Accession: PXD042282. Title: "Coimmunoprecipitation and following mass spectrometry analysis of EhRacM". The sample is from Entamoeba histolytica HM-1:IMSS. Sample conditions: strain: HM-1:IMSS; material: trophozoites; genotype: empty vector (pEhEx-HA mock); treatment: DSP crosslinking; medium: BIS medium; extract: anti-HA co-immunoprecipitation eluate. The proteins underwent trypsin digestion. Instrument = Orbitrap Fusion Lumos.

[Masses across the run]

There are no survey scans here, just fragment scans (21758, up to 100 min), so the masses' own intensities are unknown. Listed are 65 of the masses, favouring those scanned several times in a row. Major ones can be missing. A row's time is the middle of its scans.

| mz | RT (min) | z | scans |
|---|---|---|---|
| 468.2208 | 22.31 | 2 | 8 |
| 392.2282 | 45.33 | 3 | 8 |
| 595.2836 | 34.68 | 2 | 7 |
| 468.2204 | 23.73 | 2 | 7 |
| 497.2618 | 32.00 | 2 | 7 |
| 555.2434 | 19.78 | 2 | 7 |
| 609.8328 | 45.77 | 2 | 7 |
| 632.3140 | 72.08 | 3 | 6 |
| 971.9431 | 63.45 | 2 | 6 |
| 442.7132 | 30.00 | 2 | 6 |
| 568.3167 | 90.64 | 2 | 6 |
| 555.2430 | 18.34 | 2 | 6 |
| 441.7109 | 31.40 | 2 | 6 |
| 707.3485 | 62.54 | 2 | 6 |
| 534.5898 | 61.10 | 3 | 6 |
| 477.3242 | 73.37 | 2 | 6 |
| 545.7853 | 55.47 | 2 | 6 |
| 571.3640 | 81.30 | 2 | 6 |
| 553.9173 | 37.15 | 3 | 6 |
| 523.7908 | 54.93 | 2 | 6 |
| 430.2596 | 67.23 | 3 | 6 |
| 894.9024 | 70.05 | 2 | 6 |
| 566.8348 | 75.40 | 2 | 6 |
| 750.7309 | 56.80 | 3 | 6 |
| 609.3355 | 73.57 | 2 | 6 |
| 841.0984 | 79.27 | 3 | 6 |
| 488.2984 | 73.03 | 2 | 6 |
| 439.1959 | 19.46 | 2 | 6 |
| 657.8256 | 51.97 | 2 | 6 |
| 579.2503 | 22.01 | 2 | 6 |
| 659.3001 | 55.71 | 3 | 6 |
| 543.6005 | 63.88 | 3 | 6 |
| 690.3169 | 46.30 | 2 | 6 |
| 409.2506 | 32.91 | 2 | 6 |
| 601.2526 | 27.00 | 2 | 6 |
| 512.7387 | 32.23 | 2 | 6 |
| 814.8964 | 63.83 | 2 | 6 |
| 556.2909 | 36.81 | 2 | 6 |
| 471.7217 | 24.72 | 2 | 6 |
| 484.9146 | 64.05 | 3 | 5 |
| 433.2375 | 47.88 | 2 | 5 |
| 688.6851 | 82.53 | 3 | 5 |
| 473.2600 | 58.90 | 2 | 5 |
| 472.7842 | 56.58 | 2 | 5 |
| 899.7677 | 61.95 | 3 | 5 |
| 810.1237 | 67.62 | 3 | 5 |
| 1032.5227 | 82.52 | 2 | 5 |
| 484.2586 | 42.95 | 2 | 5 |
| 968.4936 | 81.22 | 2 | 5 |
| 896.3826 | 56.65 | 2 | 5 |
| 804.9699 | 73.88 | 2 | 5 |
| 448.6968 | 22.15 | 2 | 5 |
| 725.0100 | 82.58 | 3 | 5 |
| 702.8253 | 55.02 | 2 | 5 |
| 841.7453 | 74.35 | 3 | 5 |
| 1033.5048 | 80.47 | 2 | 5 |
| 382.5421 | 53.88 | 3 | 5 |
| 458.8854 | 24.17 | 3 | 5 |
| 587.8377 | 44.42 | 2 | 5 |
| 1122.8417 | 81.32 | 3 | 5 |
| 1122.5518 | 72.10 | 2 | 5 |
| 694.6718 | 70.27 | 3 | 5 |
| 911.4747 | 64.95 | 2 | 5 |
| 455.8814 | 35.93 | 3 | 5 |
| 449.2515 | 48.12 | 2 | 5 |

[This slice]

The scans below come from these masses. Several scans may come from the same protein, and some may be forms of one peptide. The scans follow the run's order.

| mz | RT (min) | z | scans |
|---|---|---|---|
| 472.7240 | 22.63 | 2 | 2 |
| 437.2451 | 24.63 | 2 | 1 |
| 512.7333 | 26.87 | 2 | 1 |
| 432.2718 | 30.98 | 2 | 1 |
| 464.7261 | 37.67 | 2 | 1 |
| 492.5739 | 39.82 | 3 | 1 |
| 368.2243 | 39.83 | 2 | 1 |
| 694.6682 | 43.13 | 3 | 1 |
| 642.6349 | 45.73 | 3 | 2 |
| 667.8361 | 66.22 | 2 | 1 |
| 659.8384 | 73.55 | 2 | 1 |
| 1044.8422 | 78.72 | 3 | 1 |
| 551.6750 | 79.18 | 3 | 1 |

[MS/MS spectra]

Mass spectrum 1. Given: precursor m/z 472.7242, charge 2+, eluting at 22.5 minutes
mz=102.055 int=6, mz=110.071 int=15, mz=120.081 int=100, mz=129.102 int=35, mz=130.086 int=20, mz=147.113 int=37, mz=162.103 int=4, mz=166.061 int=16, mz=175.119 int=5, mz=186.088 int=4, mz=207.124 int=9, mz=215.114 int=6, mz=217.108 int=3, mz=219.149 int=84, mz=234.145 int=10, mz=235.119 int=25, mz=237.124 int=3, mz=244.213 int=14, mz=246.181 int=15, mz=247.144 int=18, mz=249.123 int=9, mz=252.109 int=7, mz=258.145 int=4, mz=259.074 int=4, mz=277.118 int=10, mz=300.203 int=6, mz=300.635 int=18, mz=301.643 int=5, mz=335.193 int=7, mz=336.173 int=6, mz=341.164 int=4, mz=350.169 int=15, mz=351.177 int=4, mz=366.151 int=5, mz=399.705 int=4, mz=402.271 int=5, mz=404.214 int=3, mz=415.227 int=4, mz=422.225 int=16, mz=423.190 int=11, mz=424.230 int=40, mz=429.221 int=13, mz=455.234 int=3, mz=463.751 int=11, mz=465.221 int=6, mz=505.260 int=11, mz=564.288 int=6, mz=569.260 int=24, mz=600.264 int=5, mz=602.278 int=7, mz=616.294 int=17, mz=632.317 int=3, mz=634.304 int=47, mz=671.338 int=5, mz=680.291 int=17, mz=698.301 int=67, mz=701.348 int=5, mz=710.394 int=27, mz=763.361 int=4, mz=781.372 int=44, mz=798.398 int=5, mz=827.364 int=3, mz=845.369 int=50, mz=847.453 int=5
Best hit: VFEM[+15.9949]STSK
Certainty: 99%
From: Eukaryotic translation initiation factor 5A (EHI_186480, C4LVN8)
Annotation:
  120.081 F immonium
  219.149 a2
  698.301 y6
  845.369 y7
  634.304 y6-64
  781.372 y7-64
  147.113 y1
  129.102 y1-18
  569.260 y5
  130.086 y1-17
  247.144 b2
  680.291 y6-18
  422.225 y4
  505.260 y5-64
  423.190 y7^2
  234.145 y2
  277.118 internal-FE
  249.123 internal-FE-28
  335.193 y3
  102.055 E immonium
  827.364 y7-18
  404.214 y4-18

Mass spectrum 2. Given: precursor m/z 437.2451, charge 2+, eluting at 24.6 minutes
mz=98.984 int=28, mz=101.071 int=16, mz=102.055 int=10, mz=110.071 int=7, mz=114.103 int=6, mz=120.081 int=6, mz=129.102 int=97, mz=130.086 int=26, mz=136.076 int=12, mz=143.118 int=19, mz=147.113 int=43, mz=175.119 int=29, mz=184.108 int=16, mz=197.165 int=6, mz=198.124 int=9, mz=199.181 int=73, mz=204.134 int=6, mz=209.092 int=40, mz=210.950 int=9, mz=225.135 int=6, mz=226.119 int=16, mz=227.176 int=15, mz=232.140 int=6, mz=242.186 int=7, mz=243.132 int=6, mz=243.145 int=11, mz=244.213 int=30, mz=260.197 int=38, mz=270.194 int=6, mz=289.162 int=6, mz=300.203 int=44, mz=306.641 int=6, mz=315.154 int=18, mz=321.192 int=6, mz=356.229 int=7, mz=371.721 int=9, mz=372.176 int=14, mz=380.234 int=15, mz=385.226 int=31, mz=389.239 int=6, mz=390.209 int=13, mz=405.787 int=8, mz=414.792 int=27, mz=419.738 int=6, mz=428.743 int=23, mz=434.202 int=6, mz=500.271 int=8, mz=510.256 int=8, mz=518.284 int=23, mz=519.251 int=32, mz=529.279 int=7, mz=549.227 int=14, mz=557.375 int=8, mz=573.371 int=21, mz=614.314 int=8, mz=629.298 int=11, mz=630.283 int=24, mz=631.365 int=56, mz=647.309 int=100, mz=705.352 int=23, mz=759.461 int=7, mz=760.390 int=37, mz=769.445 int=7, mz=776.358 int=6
Best hit: LLQETNR
Certainty: 99%
From: Nucleosome assembly protein, putative (EHI_072030, C4M608)
Annotation:
  647.309 y5
  199.181 a2
  760.390 y6
  519.251 y4
  175.119 y1
  630.283 y5-17
  315.154 y5-18^2
  101.071 Q immonium
  227.176 b2
  390.209 y3
  629.298 y5-18
  102.055 E immonium
  289.162 y2

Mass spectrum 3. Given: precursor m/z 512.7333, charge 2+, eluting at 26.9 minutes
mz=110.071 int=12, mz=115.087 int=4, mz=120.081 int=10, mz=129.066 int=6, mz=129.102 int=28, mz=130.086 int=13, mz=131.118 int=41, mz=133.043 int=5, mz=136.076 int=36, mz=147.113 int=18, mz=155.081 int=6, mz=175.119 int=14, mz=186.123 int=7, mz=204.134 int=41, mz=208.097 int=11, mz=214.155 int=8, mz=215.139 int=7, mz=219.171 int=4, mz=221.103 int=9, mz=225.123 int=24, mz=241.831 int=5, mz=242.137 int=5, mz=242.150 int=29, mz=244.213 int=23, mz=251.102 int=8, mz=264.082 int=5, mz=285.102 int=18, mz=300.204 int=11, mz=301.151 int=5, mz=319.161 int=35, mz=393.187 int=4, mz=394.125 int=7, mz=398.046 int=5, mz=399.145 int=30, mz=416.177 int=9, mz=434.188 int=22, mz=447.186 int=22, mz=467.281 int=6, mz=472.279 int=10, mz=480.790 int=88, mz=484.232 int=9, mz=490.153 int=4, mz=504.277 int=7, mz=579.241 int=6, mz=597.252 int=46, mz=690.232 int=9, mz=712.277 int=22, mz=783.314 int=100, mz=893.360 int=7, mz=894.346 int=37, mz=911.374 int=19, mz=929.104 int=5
Best hit: IQADYDDGK
Certainty: 99%
From: Eukaryotic translation initiation factor 5A (EHI_186480, C4LVN8)
Annotation:
  783.314 y7
  597.252 y5
  204.134 y2
  894.346 y8-17
  136.076 Y immonium
  319.161 y3
  242.150 b2
  129.102 y1-18
  225.123 b2-17
  447.186 y8-18^2
  712.277 y6
  434.188 y4
  911.374 y8
  147.113 y1
  130.086 y1-17
  416.177 y4-18
  214.155 a2
  394.125 internal-DYD
  186.123 y2-18
  893.360 y8-18
  579.241 y5-18
  301.151 y3-18

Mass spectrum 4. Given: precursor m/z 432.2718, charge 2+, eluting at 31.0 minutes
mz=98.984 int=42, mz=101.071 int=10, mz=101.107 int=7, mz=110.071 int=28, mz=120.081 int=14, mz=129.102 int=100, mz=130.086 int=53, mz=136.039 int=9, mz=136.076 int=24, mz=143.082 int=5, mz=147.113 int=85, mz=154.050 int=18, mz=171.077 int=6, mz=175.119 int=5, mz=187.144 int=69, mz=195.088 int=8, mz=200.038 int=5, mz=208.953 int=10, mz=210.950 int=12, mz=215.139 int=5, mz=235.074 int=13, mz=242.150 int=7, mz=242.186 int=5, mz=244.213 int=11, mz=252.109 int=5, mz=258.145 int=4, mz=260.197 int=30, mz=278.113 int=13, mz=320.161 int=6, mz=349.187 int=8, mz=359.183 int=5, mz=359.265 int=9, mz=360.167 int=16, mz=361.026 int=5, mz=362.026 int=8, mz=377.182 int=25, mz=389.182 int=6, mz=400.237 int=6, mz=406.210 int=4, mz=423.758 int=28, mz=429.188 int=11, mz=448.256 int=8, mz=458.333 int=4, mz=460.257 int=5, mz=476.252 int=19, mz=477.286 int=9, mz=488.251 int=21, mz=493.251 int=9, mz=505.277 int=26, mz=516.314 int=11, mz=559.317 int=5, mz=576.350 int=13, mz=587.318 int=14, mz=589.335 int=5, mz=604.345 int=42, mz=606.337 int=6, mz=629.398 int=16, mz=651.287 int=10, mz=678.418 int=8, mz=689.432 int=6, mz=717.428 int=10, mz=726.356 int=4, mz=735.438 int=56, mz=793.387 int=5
Best hit: KGGYVVIK
Certainty: 99%
From: Eukaryotic translation initiation factor 5A (EHI_186480, C4LVN8)
Annotation:
  129.102 y1-18
  147.113 y1
  735.438 y7
  130.086 y1-17
  604.345 b6
  260.197 y2
  423.758 precursor-17^2
  505.277 b5
  377.182 internal-GGYV
  136.076 Y immonium
  488.251 b5-17
  587.318 b6-17
  576.350 a6
  278.113 internal-GGY
  717.428 b7
  359.265 y3
  678.418 y6
  101.107 a1
  389.182 b4-17
  689.432 a7
  320.161 internal-GYV
  242.186 y2-18
  458.333 y4
  406.210 b4

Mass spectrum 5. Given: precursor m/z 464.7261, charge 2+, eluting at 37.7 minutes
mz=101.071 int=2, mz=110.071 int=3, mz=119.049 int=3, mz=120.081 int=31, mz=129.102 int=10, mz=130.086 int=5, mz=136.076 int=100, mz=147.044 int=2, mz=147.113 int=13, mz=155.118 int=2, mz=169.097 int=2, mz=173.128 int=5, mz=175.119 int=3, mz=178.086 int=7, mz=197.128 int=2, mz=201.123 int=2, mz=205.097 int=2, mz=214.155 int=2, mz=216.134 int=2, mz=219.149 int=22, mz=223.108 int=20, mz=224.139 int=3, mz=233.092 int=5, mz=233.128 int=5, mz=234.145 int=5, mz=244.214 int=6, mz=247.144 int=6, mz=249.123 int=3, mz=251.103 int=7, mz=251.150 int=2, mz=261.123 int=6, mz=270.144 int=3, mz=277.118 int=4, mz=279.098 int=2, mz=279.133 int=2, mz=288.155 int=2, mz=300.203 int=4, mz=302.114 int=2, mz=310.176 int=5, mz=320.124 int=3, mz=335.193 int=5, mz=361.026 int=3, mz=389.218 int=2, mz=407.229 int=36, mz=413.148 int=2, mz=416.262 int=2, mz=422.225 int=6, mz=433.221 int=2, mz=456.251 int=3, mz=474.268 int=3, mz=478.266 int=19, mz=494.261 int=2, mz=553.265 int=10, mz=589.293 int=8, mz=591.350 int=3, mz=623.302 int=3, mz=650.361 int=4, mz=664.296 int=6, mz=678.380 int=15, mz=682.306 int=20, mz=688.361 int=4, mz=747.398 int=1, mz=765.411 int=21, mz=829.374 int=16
Relative to scan 1, this peptide measures about 16.00 Da lighter. Shared peaks include that scan's b2, y1, y2, y3 and y4. Moved by the same mass: scan 1's y5 to 553.265, y6 to 682.306, y7 to 829.374.
Best hit: VFEMSTSK
Certainty: 99%
From: Eukaryotic translation initiation factor 5A (EHI_186480, C4LVN8)
Annotation:
  120.081 F immonium
  219.149 a2
  682.306 y6
  829.374 y7
  147.113 y1
  553.265 y5
  129.102 y1-18
  422.225 y4
  247.144 b2
  664.296 y6-18
  234.145 y2
  130.086 y1-17
  335.193 y3
  216.134 y2-18
Further peaks fit a co-eluting peptide: YSSIAPYK (2+, m/z 464.74): b2 251.103, y2 310.176, y3 407.229, y4 478.266, y5 591.350, y6 678.380, y7 765.411

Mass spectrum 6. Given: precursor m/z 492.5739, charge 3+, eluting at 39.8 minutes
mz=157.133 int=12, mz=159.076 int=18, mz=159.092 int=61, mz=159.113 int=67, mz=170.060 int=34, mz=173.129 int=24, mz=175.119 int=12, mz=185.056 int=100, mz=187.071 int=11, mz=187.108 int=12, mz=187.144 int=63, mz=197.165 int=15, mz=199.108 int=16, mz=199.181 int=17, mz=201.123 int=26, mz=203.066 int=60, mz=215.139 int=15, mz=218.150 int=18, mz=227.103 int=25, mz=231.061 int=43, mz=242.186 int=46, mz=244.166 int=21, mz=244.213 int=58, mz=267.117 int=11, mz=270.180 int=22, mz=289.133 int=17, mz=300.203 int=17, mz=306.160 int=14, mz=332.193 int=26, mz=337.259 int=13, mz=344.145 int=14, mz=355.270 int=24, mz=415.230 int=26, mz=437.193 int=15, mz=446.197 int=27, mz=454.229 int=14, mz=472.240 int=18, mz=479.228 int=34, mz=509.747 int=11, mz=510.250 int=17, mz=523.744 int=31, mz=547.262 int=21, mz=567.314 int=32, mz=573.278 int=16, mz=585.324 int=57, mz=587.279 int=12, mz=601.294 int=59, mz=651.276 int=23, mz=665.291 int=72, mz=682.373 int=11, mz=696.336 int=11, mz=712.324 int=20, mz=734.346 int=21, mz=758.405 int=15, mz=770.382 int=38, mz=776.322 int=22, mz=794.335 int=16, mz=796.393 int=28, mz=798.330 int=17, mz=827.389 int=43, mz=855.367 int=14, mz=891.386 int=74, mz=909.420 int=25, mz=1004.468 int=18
Best hit: DDLKLPEGEM[+15.9949]GQK
Certainty: 99%
From: Eukaryotic translation initiation factor 5A (EHI_186480, C4LVN8)
Annotation:
  891.386 y8
  665.291 y6
  203.066 a2
  601.294 y6-64
  585.324 b5
  827.389 y8-64
  231.061 b2
  479.228 y4
  567.314 b5-18
  446.197 y8^2
  415.230 y4-64
  332.193 y3
  355.270 internal-LKL
  776.322 y7-18
  1004.468 y9
  472.240 b4
  794.335 y7
  437.193 y8-18^2
  344.145 b3
  454.229 b4-18
  682.373 b6

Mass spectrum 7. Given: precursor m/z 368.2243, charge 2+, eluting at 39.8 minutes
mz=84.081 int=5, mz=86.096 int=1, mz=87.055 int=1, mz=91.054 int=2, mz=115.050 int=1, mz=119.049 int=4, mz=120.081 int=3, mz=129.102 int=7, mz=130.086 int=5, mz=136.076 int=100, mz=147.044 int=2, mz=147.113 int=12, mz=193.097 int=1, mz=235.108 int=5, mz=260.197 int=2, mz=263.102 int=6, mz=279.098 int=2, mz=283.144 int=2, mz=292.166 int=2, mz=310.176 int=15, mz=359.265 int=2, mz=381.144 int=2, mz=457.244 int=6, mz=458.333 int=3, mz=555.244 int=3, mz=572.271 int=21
Against scan 4, this peptide measures about 128.09 Da lighter. Shared peaks include scan 4's y1, y2, y3 and y4.
Best hit: GGYVVIK
Certainty: 99%
From: Eukaryotic translation initiation factor 5A (EHI_186480, C4LVN8)
Annotation:
  136.076 Y immonium
  147.113 y1
  129.102 y1-18
  130.086 y1-17
  84.081 K-17 immonium
  458.333 y4
  260.197 y2
  359.265 y3
  87.055 a2
  86.096 L/I immonium
  115.050 b2

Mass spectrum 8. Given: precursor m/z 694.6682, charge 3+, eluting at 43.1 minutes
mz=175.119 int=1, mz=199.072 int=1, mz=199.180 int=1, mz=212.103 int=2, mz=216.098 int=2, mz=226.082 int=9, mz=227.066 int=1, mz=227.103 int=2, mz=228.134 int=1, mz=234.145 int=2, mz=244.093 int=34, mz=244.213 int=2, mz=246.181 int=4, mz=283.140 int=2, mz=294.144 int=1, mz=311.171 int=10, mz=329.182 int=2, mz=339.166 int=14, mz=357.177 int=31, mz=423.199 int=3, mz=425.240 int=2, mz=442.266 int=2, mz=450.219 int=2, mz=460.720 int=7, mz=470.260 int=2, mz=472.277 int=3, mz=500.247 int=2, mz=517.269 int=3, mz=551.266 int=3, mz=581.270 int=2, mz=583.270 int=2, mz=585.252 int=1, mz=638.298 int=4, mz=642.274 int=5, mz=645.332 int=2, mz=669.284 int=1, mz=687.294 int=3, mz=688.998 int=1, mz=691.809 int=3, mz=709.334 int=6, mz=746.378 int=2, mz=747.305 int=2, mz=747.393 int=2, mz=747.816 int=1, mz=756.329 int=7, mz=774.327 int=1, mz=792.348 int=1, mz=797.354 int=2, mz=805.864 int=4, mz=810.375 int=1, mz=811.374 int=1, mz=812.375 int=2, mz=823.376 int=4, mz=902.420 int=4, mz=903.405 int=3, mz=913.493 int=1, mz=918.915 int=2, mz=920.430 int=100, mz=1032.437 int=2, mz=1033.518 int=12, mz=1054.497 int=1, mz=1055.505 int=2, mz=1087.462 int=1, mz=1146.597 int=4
Best hit: RLDDSC[+57.0215]PSTHNVEVPEVK
Certainty: 99%
From: Eukaryotic translation initiation factor 5A (EHI_186480, C4LVN8)
Annotation:
  1033.518 y9-17
  756.329 b13^2
  642.274 b11^2
  246.181 y2
  805.864 b14^2
  472.277 y4
  517.269 y9-17^2
  691.809 b12^2
  797.354 b14-17^2
  747.305 b6
  918.915 b16^2
  1032.437 b9
  500.247 b4
  913.493 y8
  585.252 b10^2
  747.816 b13-17^2
  294.144 b5^2
  688.998 precursor-17^3
Further peaks fit a co-eluting peptide: ENLLPNASTSESK (2+, m/z 695.35): y2 234.145, b2 244.093, b3 357.177, y4 450.219, b4 470.260, y5 551.266, y6 638.298, y7 709.334, y8 823.376, y9 920.430, y11 1146.597

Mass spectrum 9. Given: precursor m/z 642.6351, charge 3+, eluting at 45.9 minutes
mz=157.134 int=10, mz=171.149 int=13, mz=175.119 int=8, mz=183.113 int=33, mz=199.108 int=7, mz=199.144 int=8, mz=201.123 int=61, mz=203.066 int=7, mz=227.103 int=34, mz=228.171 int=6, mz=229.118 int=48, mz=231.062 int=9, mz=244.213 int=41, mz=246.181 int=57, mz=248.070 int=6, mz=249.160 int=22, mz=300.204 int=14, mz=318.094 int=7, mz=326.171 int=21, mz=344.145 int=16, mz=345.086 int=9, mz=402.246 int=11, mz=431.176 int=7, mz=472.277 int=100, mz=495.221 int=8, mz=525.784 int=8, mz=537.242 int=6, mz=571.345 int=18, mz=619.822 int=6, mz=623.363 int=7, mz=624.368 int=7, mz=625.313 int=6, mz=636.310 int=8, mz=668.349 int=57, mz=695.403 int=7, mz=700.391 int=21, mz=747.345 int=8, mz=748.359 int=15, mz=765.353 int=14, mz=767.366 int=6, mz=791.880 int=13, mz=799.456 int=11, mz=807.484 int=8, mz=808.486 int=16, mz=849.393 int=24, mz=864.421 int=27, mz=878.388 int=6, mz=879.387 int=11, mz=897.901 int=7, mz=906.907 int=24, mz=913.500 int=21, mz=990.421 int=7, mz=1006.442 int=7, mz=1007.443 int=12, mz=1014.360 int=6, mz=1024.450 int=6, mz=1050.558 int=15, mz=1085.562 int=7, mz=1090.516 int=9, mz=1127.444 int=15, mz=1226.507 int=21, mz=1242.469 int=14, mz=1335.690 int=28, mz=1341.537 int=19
Compared with scan 8, this peptide measures about 156.10 Da lighter. Shared peaks include scan 8's y2, y4 and y8. Shifted by that mass: scan 8's b4 to 344.145 (b3 here).
Best hit: LDDSC[+57.0215]PSTHNVEVPEVK
Certainty: 99%
From: Eukaryotic translation initiation factor 5A (EHI_186480, C4LVN8)
Annotation:
  472.277 y4
  201.123 a2
  246.181 y2
  668.349 y12^2
  229.118 b2
  227.103 internal-PE
  1335.690 y12
  906.907 y16^2
  849.393 y15^2
  913.500 y8
  700.391 y6
  1226.507 b11
  326.171 internal-EVP
  571.345 y5
  344.145 b3
  1050.558 y9
  748.359 y13^2
  1127.444 b10
  791.880 y14^2
  799.456 y7
  231.062 internal-DD
  525.784 y9^2
  636.310 internal-PSTHNV
  203.066 internal-DS
  199.108 internal-PE-28
  431.176 b4
  318.094 internal-DDS
  897.901 y16-18^2
  537.242 internal-PSTHN
  248.070 internal-SC[+57.0215]
  619.822 y11^2
  228.171 y2-18

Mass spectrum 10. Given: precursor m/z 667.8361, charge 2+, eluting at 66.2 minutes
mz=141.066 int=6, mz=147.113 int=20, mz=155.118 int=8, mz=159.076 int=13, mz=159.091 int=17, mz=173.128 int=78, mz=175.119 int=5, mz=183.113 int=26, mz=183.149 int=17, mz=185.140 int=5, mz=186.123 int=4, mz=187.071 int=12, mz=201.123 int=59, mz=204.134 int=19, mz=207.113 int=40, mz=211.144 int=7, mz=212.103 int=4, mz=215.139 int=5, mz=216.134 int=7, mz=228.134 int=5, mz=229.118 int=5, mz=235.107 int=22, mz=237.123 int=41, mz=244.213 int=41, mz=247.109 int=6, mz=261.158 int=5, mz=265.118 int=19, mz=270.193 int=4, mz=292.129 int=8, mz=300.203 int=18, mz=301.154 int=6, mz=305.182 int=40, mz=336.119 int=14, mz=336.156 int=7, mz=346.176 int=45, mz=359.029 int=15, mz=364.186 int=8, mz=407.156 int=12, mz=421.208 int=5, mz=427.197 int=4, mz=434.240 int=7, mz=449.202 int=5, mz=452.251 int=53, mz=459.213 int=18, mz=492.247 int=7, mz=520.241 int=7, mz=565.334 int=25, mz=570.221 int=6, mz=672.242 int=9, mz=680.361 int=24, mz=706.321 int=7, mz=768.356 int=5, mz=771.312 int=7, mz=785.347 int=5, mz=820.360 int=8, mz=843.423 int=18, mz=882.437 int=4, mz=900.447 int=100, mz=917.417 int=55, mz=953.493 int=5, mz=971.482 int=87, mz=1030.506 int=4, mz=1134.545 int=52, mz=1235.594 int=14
Best hit: VTYAGYDIFTGK
Certainty: 99%
From: a variant or close relative of Eukaryotic translation initiation factor 5A (EHI_186480, C4LVN8)
Annotation:
  900.447 y8
  971.482 y9
  173.128 a2
  201.123 b2
  452.251 y4
  1134.545 y10
  346.176 b3-18
  237.123 internal-TY-28
  305.182 y3
  207.113 internal-YA-28
  183.113 b2-18
  565.334 y5
  680.361 y6
  235.107 internal-YA
  147.113 y1
  204.134 y2
  265.118 internal-TY
  843.423 y7
  1235.594 y11
  336.119 internal-GYD
  159.076 internal-TG
  407.156 internal-AGYD
  292.129 internal-YAG
  364.186 b3
  492.247 b5
  434.240 y4-18
  336.156 internal-TYA
  141.066 internal-TG-18
  247.109 internal-TY-18
  261.158 internal-IF
  449.202 internal-GYDI
  229.118 internal-DI
  882.437 y8-18
  186.123 y2-18

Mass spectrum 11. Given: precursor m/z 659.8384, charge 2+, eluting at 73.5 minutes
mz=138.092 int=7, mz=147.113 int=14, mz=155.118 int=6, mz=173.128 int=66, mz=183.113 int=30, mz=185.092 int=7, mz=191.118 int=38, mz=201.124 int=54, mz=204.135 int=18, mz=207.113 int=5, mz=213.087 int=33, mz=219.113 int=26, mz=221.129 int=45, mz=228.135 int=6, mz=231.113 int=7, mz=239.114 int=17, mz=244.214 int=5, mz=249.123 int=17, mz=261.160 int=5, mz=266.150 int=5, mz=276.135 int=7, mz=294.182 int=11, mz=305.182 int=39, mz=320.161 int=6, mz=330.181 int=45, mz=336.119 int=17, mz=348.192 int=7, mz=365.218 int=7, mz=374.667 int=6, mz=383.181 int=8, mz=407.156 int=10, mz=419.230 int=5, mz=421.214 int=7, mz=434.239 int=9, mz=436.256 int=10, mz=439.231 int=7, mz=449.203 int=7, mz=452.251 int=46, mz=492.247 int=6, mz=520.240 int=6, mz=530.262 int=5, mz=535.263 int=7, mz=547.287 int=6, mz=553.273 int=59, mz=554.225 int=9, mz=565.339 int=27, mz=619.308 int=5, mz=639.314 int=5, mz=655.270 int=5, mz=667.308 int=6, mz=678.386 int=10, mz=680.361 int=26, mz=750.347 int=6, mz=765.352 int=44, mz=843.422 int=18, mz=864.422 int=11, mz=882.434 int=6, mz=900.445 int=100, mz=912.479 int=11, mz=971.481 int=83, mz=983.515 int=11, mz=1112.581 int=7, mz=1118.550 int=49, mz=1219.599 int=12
Best hit: VTFAGYDIFTGK
Certainty: 99%
From: Eukaryotic translation initiation factor 5A (EHI_186480, C4LVN8)
Annotation:
  900.445 y8
  971.481 y9
  173.128 a2
  201.124 b2
  1118.550 y10
  452.251 y4
  221.129 internal-TF-28
  330.181 b3-18
  305.182 y3
  191.118 internal-FA-28
  183.113 b2-18
  565.339 y5
  680.361 y6
  219.113 internal-FA
  843.422 y7
  204.135 y2
  249.123 internal-TF
  336.119 internal-GYD
  147.113 y1
  1219.599 y11
  407.156 internal-AGYD
  434.239 y4-18
  348.192 b3
  276.135 internal-FAG
  449.203 internal-GYDI
  231.113 internal-TF-18
  320.161 internal-TFA
  882.434 y8-18
  261.160 internal-IF
  639.314 b6
  419.230 b4
Further peaks fit a co-eluting peptide: HTSLNPDVQASFLEAAFK (3+, m/z 659.00): b2 239.114, y2 294.182, y3 365.218, y4 436.256, b4 439.231, b5 553.273, y6 678.386, b7 765.352, b8 864.422, y8 912.479, y9 983.515

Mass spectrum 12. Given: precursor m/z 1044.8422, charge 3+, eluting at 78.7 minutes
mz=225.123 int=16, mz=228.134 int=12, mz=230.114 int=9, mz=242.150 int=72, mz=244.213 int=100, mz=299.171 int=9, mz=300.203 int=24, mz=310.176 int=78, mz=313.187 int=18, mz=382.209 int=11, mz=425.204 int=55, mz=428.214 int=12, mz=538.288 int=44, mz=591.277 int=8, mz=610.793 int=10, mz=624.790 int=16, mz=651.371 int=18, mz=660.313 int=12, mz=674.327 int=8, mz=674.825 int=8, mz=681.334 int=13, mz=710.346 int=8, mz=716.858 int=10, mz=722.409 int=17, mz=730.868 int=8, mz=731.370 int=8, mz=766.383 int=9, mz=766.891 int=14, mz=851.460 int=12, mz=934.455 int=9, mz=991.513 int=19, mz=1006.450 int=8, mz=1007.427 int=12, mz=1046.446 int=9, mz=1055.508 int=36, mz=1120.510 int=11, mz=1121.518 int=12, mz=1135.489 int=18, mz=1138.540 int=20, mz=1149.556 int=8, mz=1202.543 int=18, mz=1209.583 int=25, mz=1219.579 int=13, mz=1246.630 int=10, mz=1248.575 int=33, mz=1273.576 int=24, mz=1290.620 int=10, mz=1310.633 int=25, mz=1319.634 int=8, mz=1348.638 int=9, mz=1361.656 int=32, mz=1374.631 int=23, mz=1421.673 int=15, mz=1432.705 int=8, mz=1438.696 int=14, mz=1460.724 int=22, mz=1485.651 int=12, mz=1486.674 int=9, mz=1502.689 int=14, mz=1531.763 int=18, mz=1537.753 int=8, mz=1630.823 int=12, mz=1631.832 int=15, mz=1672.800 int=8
Best hit: IQADYDDGKELIVAVQTAM[+15.9949]GM[+15.9949]EAIIDYK
Certainty: 99%
From: Eukaryotic translation initiation factor 5A (EHI_186480, C4LVN8)
Annotation:
  310.176 y2
  242.150 b2
  425.204 y3
  538.288 y4
  1055.508 y9
  1248.575 b11
  1361.656 b12
  1209.583 y11-64
  1310.633 y12-64
  1273.576 y11
  1374.631 y12
  1460.724 b13
  1138.540 y10-64
  991.513 y9-64
  1531.763 b14
  1202.543 y10
  1135.489 b10
  651.371 y5
  313.187 b3
  722.409 y6
  225.123 b2-17
  624.790 b11^2
  1631.832 b15 M+1
  1438.696 y13-64
  1502.689 y13
  766.891 b14^2 M+1
  681.334 b12^2
  428.214 b4
  228.134 internal-VQ
  1485.651 y13-17
  1630.823 b15
  766.383 b14^2
  934.455 y17-17^2
  230.114 internal-QT
  299.171 internal-AVQ
  731.370 b13^2 M+1
  1006.450 b9
  1537.753 y14-64
  730.868 b13^2
  1672.800 y15
  591.277 b5

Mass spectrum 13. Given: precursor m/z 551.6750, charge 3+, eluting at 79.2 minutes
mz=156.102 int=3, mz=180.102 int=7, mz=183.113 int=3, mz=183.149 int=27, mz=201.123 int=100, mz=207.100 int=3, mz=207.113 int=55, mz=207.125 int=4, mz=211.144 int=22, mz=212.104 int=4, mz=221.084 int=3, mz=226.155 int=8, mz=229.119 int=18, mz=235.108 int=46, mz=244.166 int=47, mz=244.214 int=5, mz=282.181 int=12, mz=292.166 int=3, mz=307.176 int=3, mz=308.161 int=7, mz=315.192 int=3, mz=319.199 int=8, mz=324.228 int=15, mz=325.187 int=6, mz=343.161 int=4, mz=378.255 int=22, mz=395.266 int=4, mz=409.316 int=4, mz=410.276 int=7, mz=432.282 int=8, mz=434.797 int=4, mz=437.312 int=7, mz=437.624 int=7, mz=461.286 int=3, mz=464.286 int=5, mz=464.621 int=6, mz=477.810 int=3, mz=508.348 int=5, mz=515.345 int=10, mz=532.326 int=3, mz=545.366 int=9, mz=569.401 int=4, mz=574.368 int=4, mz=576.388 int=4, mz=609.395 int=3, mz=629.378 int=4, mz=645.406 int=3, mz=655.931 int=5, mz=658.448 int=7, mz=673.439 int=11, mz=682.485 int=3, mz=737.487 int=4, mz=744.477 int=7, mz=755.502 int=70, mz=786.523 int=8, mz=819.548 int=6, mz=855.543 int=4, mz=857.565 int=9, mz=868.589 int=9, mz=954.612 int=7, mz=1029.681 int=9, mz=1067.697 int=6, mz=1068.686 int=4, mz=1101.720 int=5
Best hit: DINPIAPIHILVIPK
Certainty: 99%
From: Histidine triad nucleotide-binding protein (EHI_093910, C4LYI2)
Annotation:
  201.123 a2
  244.166 y2
  229.119 b2
  282.181 internal-PIA
  673.439 internal-PIHILV
  515.345 y9^2
  1029.681 y9
  226.155 y2-18
  437.624 y12^3
  410.276 y7^2
  819.548 y7
  325.187 internal-INP
  655.931 y12^2
  629.378 internal-PIAPIH
  343.161 b3
  395.266 internal-IAPI
  569.401 y5
  574.368 internal-PIHIL
  461.286 internal-PIHI
  682.485 y6
Further peaks fit a co-eluting peptide: SFIPLLIATK (2+, m/z 551.85): b2 235.108, y3 319.199, y4 432.282, y5 545.366, y6 658.448, y7 755.502, y8 868.589

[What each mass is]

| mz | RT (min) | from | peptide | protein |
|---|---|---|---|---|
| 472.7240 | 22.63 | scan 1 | VFEM[+15.9949]STSK | Eukaryotic translation initiation factor 5A (C4LVN8) |
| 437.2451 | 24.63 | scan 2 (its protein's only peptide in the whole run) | LLQETNR | Nucleosome assembly protein, putative (C4M608) (rests on one peptide) |
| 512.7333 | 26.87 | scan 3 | IQADYDDGK | Eukaryotic translation initiation factor 5A (C4LVN8) |
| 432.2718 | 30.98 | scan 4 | KGGYVVIK | Eukaryotic translation initiation factor 5A (C4LVN8) |
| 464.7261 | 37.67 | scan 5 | VFEMSTSK | Eukaryotic translation initiation factor 5A (C4LVN8) |
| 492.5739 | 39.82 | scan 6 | DDLKLPEGEM[+15.9949]GQK | Eukaryotic translation initiation factor 5A (C4LVN8) |
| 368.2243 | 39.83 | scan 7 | GGYVVIK | Eukaryotic translation initiation factor 5A (C4LVN8) |
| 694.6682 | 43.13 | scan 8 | RLDDSC[+57.0215]PSTHNVEVPEVK | Eukaryotic translation initiation factor 5A (C4LVN8) |
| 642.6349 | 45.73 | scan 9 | LDDSC[+57.0215]PSTHNVEVPEVK | Eukaryotic translation initiation factor 5A (C4LVN8) |
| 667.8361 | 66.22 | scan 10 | VTYAGYDIFTGK | a variant or close relative of Eukaryotic translation initiation factor 5A (C4LVN8) |
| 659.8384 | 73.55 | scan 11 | VTFAGYDIFTGK | Eukaryotic translation initiation factor 5A (C4LVN8) |
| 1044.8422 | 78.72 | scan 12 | IQADYDDGKELIVAVQTAM[+15.9949]GM[+15.9949]EAIIDYK | Eukaryotic translation initiation factor 5A (C4LVN8) |
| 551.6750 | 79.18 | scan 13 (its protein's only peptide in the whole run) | DINPIAPIHILVIPK | EHI_093910 (rests on one peptide) |

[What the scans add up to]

- Scans 1, 3, 4, 5, 6, 7, 8, 9, 10, 11 and 12: 10 peptides of Eukaryotic translation initiation factor 5A (EHI_186480, C4LVN8) or of its close relatives.